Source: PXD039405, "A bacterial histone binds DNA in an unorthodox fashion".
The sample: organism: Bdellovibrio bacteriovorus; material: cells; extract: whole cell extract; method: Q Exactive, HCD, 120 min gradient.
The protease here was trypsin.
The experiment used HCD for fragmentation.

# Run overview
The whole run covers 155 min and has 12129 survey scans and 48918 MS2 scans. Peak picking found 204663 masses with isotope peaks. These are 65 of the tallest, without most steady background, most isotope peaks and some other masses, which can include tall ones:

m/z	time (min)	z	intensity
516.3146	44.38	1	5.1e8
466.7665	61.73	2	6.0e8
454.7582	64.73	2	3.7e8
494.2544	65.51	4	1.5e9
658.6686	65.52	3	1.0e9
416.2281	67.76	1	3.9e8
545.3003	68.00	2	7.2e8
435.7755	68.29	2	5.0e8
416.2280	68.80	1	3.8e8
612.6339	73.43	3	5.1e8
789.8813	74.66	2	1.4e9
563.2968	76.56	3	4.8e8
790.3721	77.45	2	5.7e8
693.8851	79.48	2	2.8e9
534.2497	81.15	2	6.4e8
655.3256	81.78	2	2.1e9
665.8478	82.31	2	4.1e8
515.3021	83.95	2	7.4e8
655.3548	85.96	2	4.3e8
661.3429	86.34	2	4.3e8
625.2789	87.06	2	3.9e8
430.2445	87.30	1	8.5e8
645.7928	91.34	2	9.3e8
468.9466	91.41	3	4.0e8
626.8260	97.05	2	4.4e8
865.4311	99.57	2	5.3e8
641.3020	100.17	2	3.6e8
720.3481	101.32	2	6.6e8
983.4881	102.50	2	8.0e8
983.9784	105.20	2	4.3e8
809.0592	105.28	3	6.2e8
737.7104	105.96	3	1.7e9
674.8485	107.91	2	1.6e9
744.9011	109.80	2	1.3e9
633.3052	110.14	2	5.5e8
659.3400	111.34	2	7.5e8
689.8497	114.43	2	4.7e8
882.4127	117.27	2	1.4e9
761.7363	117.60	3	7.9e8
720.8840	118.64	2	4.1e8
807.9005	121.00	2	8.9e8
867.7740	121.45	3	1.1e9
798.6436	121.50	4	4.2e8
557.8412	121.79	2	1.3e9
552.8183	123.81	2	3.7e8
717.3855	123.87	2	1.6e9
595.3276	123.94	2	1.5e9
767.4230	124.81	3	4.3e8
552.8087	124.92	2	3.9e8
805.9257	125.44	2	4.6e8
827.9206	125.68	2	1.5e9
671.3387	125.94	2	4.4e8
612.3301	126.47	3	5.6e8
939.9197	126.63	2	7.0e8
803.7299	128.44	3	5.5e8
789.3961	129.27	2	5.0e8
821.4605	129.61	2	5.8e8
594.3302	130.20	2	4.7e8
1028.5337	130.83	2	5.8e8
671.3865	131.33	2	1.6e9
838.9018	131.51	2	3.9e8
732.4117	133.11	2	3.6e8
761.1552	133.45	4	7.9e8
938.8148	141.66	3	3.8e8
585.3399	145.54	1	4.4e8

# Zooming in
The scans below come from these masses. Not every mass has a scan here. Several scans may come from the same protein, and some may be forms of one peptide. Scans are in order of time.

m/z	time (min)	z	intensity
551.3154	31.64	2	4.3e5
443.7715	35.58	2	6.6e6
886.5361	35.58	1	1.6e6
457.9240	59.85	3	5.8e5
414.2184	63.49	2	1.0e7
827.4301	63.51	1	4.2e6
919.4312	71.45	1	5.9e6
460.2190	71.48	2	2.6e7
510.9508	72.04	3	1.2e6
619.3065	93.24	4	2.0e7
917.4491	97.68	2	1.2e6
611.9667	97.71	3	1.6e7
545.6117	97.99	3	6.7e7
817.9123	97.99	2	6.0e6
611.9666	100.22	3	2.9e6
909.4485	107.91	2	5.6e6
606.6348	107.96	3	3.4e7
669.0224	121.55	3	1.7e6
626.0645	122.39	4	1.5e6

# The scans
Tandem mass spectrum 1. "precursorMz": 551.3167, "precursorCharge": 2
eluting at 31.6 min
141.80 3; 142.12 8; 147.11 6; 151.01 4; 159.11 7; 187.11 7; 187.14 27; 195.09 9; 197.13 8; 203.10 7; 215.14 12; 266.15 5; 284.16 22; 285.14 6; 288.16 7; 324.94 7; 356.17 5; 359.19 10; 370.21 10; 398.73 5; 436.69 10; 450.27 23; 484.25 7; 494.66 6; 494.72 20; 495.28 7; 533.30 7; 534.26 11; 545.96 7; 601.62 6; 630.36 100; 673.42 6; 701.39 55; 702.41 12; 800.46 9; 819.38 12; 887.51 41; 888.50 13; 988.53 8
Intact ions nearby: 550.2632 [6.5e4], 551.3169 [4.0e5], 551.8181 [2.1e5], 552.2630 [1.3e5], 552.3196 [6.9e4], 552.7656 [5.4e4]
Candidate peptides:
- ITSVAPSK(cam)NK | 0.70
- anything else | 0.30
Peak assignments: 147.11 -> y1; 159.11 -> int. SV-CO; 187.11 -> int. SV; 187.14 -> a2; 197.13 -> b2-H2O; 215.14 -> b2; 284.16 -> b3-H2O; 288.16 -> int. TSV; 359.19 -> int. TSVA; 370.21 -> int. PSK(cam); 484.25 -> int. PSK(cam)N; 533.30 -> y4; 630.36 -> y5; 701.39 -> y6; 800.46 -> y7; 887.51 -> y8; 988.53 -> y9

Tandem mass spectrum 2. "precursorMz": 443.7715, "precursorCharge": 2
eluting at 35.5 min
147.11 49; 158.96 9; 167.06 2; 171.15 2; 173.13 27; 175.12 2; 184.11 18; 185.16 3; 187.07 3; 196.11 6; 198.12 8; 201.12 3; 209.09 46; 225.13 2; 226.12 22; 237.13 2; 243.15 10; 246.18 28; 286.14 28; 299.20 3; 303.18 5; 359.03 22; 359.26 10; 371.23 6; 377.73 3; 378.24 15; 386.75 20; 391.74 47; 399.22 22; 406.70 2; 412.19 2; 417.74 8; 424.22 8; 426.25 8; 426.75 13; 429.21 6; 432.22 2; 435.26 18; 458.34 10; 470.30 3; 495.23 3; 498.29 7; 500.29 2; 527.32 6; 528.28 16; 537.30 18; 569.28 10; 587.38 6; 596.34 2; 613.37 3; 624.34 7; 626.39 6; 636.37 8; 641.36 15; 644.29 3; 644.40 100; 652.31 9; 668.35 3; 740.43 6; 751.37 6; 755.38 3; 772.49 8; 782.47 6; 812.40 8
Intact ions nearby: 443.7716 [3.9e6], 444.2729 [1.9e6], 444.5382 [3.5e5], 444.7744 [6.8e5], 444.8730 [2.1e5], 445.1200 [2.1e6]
Candidate peptides:
- NKGEVLVK | 0.99
Peak assignments: 147.11 -> y1; 187.07 -> int. GE; 225.13 -> b2-H2O; 226.12 -> b2-NH3; 243.15 -> b2; 246.18 -> y2; 286.14 -> int. GEV; 359.26 -> y3; 378.24 -> y7-NH3++; 386.75 -> y7++; 399.22 -> int. GEVL; 429.21 -> b4; 435.26 -> prec-NH3++; 458.34 -> y4; 500.29 -> a5; 528.28 -> b5; 587.38 -> y5; 626.39 -> y6-H2O; 641.36 -> b6; 644.40 -> y6; 740.43 -> b7; 772.49 -> y7

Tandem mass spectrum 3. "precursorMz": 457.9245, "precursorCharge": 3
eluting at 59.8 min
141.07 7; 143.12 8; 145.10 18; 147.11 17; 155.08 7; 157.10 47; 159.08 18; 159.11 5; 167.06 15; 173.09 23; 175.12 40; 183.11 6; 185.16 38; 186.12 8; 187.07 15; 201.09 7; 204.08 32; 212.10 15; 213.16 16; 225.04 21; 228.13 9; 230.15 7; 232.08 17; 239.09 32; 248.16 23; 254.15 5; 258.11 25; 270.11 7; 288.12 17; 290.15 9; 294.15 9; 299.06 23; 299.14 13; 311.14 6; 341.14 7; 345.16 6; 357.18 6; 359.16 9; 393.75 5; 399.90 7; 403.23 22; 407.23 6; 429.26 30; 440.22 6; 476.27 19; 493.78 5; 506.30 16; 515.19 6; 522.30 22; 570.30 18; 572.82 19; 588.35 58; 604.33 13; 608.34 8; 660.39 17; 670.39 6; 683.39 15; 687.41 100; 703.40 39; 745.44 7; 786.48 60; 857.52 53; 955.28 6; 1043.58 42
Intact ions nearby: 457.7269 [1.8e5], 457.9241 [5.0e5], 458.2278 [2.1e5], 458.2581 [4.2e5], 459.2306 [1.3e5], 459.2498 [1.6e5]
Candidate peptides:
- GVATGEAVVK(cam)IDR | 0.90
Peak assignments: 141.07 -> int. TG-H2O; 145.10 -> int. AT-CO; 155.08 -> int. AT-H2O; 157.10 -> b2; 159.08 -> int. TG; 173.09 -> int. AT; 175.12 -> y1; 187.07 -> int. GE; 201.09 -> int. EA; 228.13 -> b3; 258.11 -> int. GEA; 270.11 -> int. TGE-H2O; 288.12 -> int. TGE; 290.15 -> y2; 357.18 -> int. GEAV; 359.16 -> int. ATGE; 393.75 -> y6++; 403.23 -> y3; 429.26 -> y7++; 476.27 -> b10-H2O++; 493.78 -> y8++; 522.30 -> y9++; 572.82 -> y10++; 588.35 -> y4; 608.34 -> y11++; 670.39 -> y5-NH3; 687.41 -> y5; 786.48 -> y6; 857.52 -> y7; 1043.58 -> y9

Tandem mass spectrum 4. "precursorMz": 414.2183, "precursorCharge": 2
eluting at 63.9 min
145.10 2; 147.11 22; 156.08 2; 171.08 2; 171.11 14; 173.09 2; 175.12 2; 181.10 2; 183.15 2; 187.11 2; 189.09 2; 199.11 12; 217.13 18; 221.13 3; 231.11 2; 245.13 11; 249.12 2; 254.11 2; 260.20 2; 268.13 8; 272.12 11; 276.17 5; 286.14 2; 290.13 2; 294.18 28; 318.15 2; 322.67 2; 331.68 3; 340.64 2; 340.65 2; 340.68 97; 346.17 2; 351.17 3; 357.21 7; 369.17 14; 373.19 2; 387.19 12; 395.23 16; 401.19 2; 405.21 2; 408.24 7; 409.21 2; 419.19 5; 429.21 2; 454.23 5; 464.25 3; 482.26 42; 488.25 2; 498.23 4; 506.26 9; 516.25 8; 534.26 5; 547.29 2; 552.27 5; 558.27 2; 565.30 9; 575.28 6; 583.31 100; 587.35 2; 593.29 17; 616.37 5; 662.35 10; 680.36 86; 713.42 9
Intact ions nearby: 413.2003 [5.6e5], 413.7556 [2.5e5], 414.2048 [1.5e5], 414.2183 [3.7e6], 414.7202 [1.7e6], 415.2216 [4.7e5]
Candidate peptides:
- FPTSTFK | 0.99
Peak assignments: 147.11 -> y1; 171.08 -> int. TS-H2O; 171.11 -> int. PT-CO; 181.10 -> int. PT-H2O; 189.09 -> int. TS; 199.11 -> int. PT; 217.13 -> a2; 221.13 -> int. TF-CO; 231.11 -> int. TF-H2O; 245.13 -> b2; 249.12 -> int. TF; 268.13 -> int. PTS-H2O; 272.12 -> int. TST-H2O; 276.17 -> y2-H2O; 286.14 -> int. PTS; 290.13 -> int. TST; 294.18 -> y2; 331.68 -> y6-H2O++; 340.68 -> y6++; 346.17 -> b3; 387.19 -> int. PTST; 395.23 -> y3; 464.25 -> y4-H2O; 482.26 -> y4; 506.26 -> a5; 516.25 -> b5-H2O; 534.26 -> b5; 565.30 -> y5-H2O; 583.31 -> y5; 662.35 -> y6-H2O; 680.36 -> y6

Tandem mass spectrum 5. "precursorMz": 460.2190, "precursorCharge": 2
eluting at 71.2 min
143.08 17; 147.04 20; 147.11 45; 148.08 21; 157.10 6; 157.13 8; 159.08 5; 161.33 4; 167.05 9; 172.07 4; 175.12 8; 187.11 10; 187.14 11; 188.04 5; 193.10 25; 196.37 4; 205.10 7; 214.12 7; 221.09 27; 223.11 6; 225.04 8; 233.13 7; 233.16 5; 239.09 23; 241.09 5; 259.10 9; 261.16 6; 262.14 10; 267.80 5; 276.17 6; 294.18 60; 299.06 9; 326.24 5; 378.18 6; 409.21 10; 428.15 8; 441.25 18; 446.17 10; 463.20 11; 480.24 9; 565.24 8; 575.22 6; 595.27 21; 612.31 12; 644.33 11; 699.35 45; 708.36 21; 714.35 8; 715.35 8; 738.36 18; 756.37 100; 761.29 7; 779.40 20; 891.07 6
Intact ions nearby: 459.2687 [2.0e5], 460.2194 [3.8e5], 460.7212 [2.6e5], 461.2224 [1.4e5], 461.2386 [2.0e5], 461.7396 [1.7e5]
Candidate peptides:
- YGSGNFFK | 0.99
Peak assignments: 147.11 -> y1; 172.07 -> int. GN; 193.10 -> a2; 221.09 -> b2; 241.09 -> int. SGN-H2O; 259.10 -> int. SGN; 276.17 -> y2-H2O; 294.18 -> y2; 441.25 -> y3; 612.31 -> y5; 699.35 -> y6; 738.36 -> y7-H2O; 756.37 -> y7

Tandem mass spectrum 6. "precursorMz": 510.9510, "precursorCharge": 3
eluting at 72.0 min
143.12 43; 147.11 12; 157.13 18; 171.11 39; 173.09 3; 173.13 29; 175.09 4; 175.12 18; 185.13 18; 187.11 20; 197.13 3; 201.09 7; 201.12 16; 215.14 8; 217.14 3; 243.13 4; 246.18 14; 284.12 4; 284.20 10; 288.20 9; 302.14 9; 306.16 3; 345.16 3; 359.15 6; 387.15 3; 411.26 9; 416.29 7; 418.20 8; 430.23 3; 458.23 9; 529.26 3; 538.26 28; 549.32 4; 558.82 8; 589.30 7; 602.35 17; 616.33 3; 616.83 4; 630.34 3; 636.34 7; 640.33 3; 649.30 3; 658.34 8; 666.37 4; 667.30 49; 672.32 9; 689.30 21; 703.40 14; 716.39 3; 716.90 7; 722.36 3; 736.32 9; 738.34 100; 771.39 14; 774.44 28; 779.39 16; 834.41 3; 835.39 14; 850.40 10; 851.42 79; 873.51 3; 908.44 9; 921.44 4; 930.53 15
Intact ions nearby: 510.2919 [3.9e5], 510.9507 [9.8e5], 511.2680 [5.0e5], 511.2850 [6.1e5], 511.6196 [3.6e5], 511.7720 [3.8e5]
Candidate peptides:
- VTVDK(cm)GVATGEAVVK | 0.75
- anything else | 0.25
Peak assignments: 147.11 -> y1; 173.13 -> y3++; 201.12 -> b2; 246.18 -> y2; 359.15 -> int. DK(cm)G; 416.29 -> y4; 458.23 -> int. VDK(cm)G; 558.82 -> y11++; 602.35 -> y6; 616.33 -> y12++; 616.83 -> y12++ iso1; 640.33 -> b6-H2O; 658.34 -> b6; 703.40 -> y7; 716.39 -> y14++; 774.44 -> y8; 873.51 -> y9; 930.53 -> y10

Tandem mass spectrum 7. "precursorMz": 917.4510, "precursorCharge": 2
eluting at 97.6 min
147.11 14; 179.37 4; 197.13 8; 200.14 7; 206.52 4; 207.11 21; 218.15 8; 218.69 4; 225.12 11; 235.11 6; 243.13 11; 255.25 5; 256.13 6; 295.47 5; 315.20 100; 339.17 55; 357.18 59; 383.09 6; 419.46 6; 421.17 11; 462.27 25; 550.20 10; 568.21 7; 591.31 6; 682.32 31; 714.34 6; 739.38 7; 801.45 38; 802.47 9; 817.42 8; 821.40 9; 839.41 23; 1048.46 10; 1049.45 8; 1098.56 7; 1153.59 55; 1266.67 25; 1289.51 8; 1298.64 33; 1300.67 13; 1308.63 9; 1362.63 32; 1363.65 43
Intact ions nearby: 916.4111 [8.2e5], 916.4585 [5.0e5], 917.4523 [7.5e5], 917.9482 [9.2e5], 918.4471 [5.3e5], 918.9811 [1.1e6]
Candidate peptides:
- GDFTM(ox)IGGTHPIEFPAK | 0.90
Peak assignments: 147.11 -> y1; 200.14 -> y2-H2O; 218.15 -> y2; 315.20 -> y3; 421.17 -> b4; 462.27 -> y4; 550.20 -> b5-H2O; 568.21 -> b5; 591.31 -> y5; 801.45 -> y7; 1153.59 -> y11; 1266.67 -> y12

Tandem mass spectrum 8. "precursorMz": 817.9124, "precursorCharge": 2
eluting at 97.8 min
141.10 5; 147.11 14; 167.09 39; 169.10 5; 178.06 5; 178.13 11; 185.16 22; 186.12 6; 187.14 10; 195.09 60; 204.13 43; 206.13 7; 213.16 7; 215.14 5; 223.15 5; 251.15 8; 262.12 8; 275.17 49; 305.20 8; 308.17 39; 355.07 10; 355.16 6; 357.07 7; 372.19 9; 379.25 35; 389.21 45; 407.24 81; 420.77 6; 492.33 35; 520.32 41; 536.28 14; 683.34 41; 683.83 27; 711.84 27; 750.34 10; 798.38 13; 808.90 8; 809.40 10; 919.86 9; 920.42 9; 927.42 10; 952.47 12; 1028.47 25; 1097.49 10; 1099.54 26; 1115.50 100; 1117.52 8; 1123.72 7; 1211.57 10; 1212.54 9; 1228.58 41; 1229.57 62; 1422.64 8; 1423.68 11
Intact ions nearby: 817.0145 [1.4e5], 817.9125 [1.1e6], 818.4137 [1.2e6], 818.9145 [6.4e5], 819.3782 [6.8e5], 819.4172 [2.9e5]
Candidate peptides:
- LVGHLSTEDFFNAGK | 0.99
Peak assignments: 147.11 -> y1; 167.09 -> int. GH-CO; 185.16 -> a2; 186.12 -> y2-H2O; 195.09 -> int. GH; 204.13 -> y2; 213.16 -> b2; 223.15 -> int. HL-CO; 251.15 -> int. HL; 262.12 -> int. FN; 275.17 -> y3; 308.17 -> int. GHL; 372.19 -> y4-NH3; 379.25 -> a4; 389.21 -> y4; 407.24 -> b4; 492.33 -> a5; 520.32 -> b5; 536.28 -> y5; 683.34 -> y6; 711.84 -> y13++; 798.38 -> y7; 808.90 -> prec-H2O++; 809.40 -> prec-NH3++; 927.42 -> y8; 952.47 -> b9; 1028.47 -> y9; 1097.49 -> y10-H2O; 1099.54 -> b10; 1115.50 -> y10; 1228.58 -> y11

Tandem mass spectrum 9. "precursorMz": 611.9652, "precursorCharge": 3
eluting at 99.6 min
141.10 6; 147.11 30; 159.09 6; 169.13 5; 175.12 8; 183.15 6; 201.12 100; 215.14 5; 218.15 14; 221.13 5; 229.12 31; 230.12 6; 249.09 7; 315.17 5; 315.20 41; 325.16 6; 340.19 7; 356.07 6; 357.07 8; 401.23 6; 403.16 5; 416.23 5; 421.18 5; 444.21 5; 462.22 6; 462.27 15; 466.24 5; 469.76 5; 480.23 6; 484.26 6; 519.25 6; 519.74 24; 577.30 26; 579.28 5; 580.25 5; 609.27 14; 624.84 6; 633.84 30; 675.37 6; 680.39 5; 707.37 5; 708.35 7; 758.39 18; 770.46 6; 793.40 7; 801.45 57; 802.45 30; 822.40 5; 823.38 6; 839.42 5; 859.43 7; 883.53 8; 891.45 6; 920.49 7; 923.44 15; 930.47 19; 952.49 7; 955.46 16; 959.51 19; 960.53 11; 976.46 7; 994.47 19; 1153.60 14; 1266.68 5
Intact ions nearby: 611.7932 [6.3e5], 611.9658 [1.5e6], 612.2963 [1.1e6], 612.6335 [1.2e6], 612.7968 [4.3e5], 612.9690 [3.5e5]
Same neutral mass as scan 7, at another charge, but 2 min later. The peaks in common include that scan's b4, y1, y2, y3, y4, y7, y11 and y12.
Candidate peptides:
- GDFTM(ox)IGGTHPIEFPAK | 0.99
Peak assignments: 147.11 -> y1; 201.12 -> y2-NH3; 218.15 -> y2; 249.09 -> int. TM(ox); 315.20 -> y3; 340.19 -> int. PIE; 401.23 -> y7++; 403.16 -> b4-H2O; 421.18 -> b4; 462.27 -> y4; 469.76 -> y8++; 577.30 -> y11++; 624.84 -> y12-H2O++; 633.84 -> y12++; 675.37 -> y13-CH4SO++; 707.37 -> y13++; 801.45 -> y7; 920.49 -> y8-H2O; 1153.60 -> y11; 1266.68 -> y12

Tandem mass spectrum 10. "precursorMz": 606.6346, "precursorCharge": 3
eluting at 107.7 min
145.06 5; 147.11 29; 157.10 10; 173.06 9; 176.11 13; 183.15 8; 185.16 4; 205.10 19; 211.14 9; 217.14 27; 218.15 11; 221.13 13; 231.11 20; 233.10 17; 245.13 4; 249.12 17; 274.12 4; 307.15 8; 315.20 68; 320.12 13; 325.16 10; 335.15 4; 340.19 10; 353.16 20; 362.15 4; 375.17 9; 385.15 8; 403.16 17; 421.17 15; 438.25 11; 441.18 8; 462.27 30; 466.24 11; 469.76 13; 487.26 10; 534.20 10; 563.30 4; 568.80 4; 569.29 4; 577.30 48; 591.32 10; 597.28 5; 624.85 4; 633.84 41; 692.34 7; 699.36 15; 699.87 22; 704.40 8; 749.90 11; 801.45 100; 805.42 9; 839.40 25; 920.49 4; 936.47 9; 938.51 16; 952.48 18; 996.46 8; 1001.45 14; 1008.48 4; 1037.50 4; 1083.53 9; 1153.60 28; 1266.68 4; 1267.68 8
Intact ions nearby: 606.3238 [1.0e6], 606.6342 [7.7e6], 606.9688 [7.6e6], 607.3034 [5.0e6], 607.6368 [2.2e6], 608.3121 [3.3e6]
Relative to scan 9, this peptide measures about 15.99 Da lighter. Shared peaks include scan 9's y3, y4, y7, y8++, y11, y11++, y12 and y12++. Shifted by that mass, divided by the ion's charge: that scan's y13++ to 699.36.
Candidate peptides:
- GDFTMIGGTHPIEFPAK | 0.99
Peak assignments: 145.06 -> a2; 147.11 -> y1; 173.06 -> b2; 183.15 -> int. PI-CO; 205.10 -> int. TM-CO; 211.14 -> int. PI; 217.14 -> int. MI-CO; 218.15 -> y2; 221.13 -> int. FT-CO; 231.11 -> int. FT-H2O; 233.10 -> int. TM; 245.13 -> int. MI; 249.12 -> int. FT; 315.20 -> y3; 320.12 -> b3; 340.19 -> int. PIE; 353.16 -> int. GGTH; 403.16 -> b4-H2O; 421.17 -> b4; 462.27 -> y4; 469.76 -> y8++; 487.26 -> int. PIEF; 534.20 -> b5-H2O; 568.80 -> y11-NH3++; 577.30 -> y11++; 591.32 -> y5; 624.85 -> y12-H2O++; 633.84 -> y12++; 699.36 -> y13++; 704.40 -> y6; 749.90 -> y14++; 801.45 -> y7; 920.49 -> y8-H2O; 938.51 -> y8; 1153.60 -> y11; 1266.68 -> y12

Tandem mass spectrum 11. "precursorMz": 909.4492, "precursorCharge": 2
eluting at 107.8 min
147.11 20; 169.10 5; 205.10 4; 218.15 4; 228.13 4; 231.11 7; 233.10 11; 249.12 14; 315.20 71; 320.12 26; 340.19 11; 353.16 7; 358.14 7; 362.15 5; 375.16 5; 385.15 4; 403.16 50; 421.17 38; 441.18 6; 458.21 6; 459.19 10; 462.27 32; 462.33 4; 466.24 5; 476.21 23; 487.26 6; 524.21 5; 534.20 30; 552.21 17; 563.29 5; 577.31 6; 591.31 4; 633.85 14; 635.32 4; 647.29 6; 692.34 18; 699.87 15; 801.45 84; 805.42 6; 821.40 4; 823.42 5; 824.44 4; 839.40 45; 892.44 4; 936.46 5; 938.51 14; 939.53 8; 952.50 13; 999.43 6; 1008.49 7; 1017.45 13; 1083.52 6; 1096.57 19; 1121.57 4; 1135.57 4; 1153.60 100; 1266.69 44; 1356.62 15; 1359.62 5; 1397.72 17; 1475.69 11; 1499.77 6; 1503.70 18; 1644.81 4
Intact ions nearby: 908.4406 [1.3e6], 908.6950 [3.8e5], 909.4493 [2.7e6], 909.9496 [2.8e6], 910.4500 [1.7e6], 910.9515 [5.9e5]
The same neutral mass as scan 10, in a different charge state and at about the same time. Recurring here: scan 10's y4, y5, y7, y8, y11, y11++, y12 and y12++.
Candidate peptides:
- GDFTMIGGTHPIEFPAK | 0.99
Peak assignments: 147.11 -> y1; 169.10 -> int. PA; 205.10 -> int. TM-CO; 218.15 -> y2; 228.13 -> int. IGG; 231.11 -> int. FT-H2O; 233.10 -> int. TM; 249.12 -> int. FT; 315.20 -> y3; 320.12 -> b3; 340.19 -> int. PIE; 353.16 -> int. GGTH; 403.16 -> b4-H2O; 421.17 -> b4; 462.27 -> y4; 487.26 -> int. PIEF; 524.21 -> a5; 534.20 -> b5-H2O; 552.21 -> b5; 577.31 -> y11++; 591.31 -> y5; 633.85 -> y12++; 647.29 -> b6-H2O; 801.45 -> y7; 823.42 -> y15++; 938.51 -> y8; 999.43 -> b10-H2O; 1017.45 -> b10; 1096.57 -> y10; 1153.60 -> y11; 1266.69 -> y12; 1356.62 -> b13; 1397.72 -> y13; 1475.69 -> a14; 1503.70 -> b14

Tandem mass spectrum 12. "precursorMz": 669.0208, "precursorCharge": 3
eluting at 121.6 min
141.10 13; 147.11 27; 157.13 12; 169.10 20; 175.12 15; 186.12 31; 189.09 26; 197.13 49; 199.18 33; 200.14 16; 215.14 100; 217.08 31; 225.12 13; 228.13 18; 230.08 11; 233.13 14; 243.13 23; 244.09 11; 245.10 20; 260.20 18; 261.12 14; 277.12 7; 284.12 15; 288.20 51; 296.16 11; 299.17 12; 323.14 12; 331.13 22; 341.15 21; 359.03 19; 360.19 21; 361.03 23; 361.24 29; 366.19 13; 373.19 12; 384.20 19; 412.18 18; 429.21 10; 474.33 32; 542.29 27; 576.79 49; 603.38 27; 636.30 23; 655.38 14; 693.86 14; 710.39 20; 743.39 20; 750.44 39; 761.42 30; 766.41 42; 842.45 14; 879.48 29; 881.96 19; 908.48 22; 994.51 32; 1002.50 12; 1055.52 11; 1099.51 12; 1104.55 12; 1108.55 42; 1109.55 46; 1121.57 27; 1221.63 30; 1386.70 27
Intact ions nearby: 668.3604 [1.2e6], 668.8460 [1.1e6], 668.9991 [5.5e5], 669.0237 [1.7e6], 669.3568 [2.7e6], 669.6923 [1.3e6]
Candidate peptides:
- ELAGDK(cam)IINDEFELTLK | 0.70
- anything else | 0.30
Peak assignments: 147.11 -> y1; 215.14 -> a2; 225.12 -> b2-H2O; 243.13 -> b2; 244.09 -> int. AGD; 260.20 -> y2; 296.16 -> b3-H2O; 361.24 -> y3; 384.20 -> b7-NH3++; 429.21 -> int. AGDK(cam); 474.33 -> y4; 603.38 -> y5; 750.44 -> y6; 766.41 -> b7-H2O; 879.48 -> y7; 881.96 -> y15++; 994.51 -> y8; 1108.55 -> y9; 1109.55 -> b10-NH3; 1221.63 -> y10

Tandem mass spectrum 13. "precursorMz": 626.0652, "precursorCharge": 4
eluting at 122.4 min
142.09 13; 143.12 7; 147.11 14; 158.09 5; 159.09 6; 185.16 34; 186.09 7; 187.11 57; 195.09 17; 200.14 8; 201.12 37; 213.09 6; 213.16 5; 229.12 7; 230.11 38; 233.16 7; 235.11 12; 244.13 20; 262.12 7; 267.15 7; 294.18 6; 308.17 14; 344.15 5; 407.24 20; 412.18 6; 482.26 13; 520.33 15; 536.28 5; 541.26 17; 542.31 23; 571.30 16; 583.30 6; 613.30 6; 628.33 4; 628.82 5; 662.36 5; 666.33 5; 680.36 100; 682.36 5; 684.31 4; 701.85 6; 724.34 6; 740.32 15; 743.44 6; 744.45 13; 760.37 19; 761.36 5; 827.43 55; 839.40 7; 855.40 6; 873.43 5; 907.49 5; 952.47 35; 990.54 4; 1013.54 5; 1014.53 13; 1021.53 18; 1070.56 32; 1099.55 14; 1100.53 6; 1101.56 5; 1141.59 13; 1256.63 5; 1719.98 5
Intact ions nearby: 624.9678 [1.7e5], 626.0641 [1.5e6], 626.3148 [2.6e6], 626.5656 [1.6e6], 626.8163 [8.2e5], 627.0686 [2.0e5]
Against scan 8, the neutral mass is about 866.42 Da heavier. The peaks in common include that scan's b2, b4, b5, b9, b10 and y1. Shifted by that mass: scan 8's y2 to 1070.56 (y9 here), y3 to 1141.59 (y10 here).
Candidate peptides:
- LVGHLSTEDFFNAGK(cm)FPTSTFK | 0.75
- anything else | 0.25
Peak assignments: 147.11 -> y1; 158.09 -> int. NA-CO; 185.16 -> a2; 186.09 -> int. NA; 195.09 -> int. GH; 201.12 -> int. LS; 213.16 -> b2; 244.13 -> int. GK(cm); 262.12 -> int. FN; 294.18 -> y2; 308.17 -> int. GHL; 407.24 -> b4; 482.26 -> y4; 520.33 -> b5; 571.30 -> y10++; 583.30 -> y5; 628.33 -> y11++; 662.36 -> y6-H2O; 680.36 -> y6; 701.85 -> y12++; 827.43 -> y7; 952.47 -> b9; 1013.54 -> y8; 1070.56 -> y9; 1099.55 -> b10; 1141.59 -> y10

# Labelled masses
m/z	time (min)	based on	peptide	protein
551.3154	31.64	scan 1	ITSVAPSK(cam)NK (uncertain)	YCE I like family protein (Q6MLK7), if the peptide is right
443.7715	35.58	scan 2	NKGEVLVK	YCE I like family protein (Q6MLK7)
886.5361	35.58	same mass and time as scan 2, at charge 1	NKGEVLVK	YCE I like family protein (Q6MLK7)
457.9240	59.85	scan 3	GVATGEAVVK(cam)IDR	YCE I like family protein (Q6MLK7)
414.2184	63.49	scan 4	FPTSTFK	YCE I like family protein (Q6MLK7)
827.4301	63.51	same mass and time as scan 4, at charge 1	FPTSTFK	YCE I like family protein (Q6MLK7)
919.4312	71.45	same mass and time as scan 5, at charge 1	YGSGNFFK	YCE I like family protein (Q6MLK7)
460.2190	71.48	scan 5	YGSGNFFK	YCE I like family protein (Q6MLK7)
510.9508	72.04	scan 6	VTVDK(cm)GVATGEAVVK (uncertain)	YCE I like family protein (Q6MLK7), if the peptide is right
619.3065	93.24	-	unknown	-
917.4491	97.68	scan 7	GDFTM(ox)IGGTHPIEFPAK	YCE I like family protein (Q6MLK7)
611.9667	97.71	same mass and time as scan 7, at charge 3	GDFTM(ox)IGGTHPIEFPAK	YCE I like family protein (Q6MLK7)
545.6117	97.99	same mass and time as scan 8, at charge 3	LVGHLSTEDFFNAGK	YCE I like family protein (Q6MLK7)
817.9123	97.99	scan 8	LVGHLSTEDFFNAGK	YCE I like family protein (Q6MLK7)
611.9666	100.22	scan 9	GDFTM(ox)IGGTHPIEFPAK	YCE I like family protein (Q6MLK7)
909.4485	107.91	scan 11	GDFTMIGGTHPIEFPAK	YCE I like family protein (Q6MLK7)
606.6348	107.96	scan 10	GDFTMIGGTHPIEFPAK	YCE I like family protein (Q6MLK7)
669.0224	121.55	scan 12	ELAGDK(cam)IINDEFELTLK (uncertain)	YCE I like family protein (Q6MLK7), if the peptide is right
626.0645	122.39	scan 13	LVGHLSTEDFFNAGK(cm)FPTSTFK (uncertain)	YCE I like family protein (Q6MLK7), if the peptide is right

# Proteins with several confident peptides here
- Scans 2, 3, 4, 5, 7, 8, 9, 10 and 11: 6 peptides of YCE I like family protein (Bd2001, Q6MLK7). These scans cover residues 88-109, 118-142, 148-160 and 167-174 of its 196 residues. Scans 1, 6, 12 and 13 may belong here too.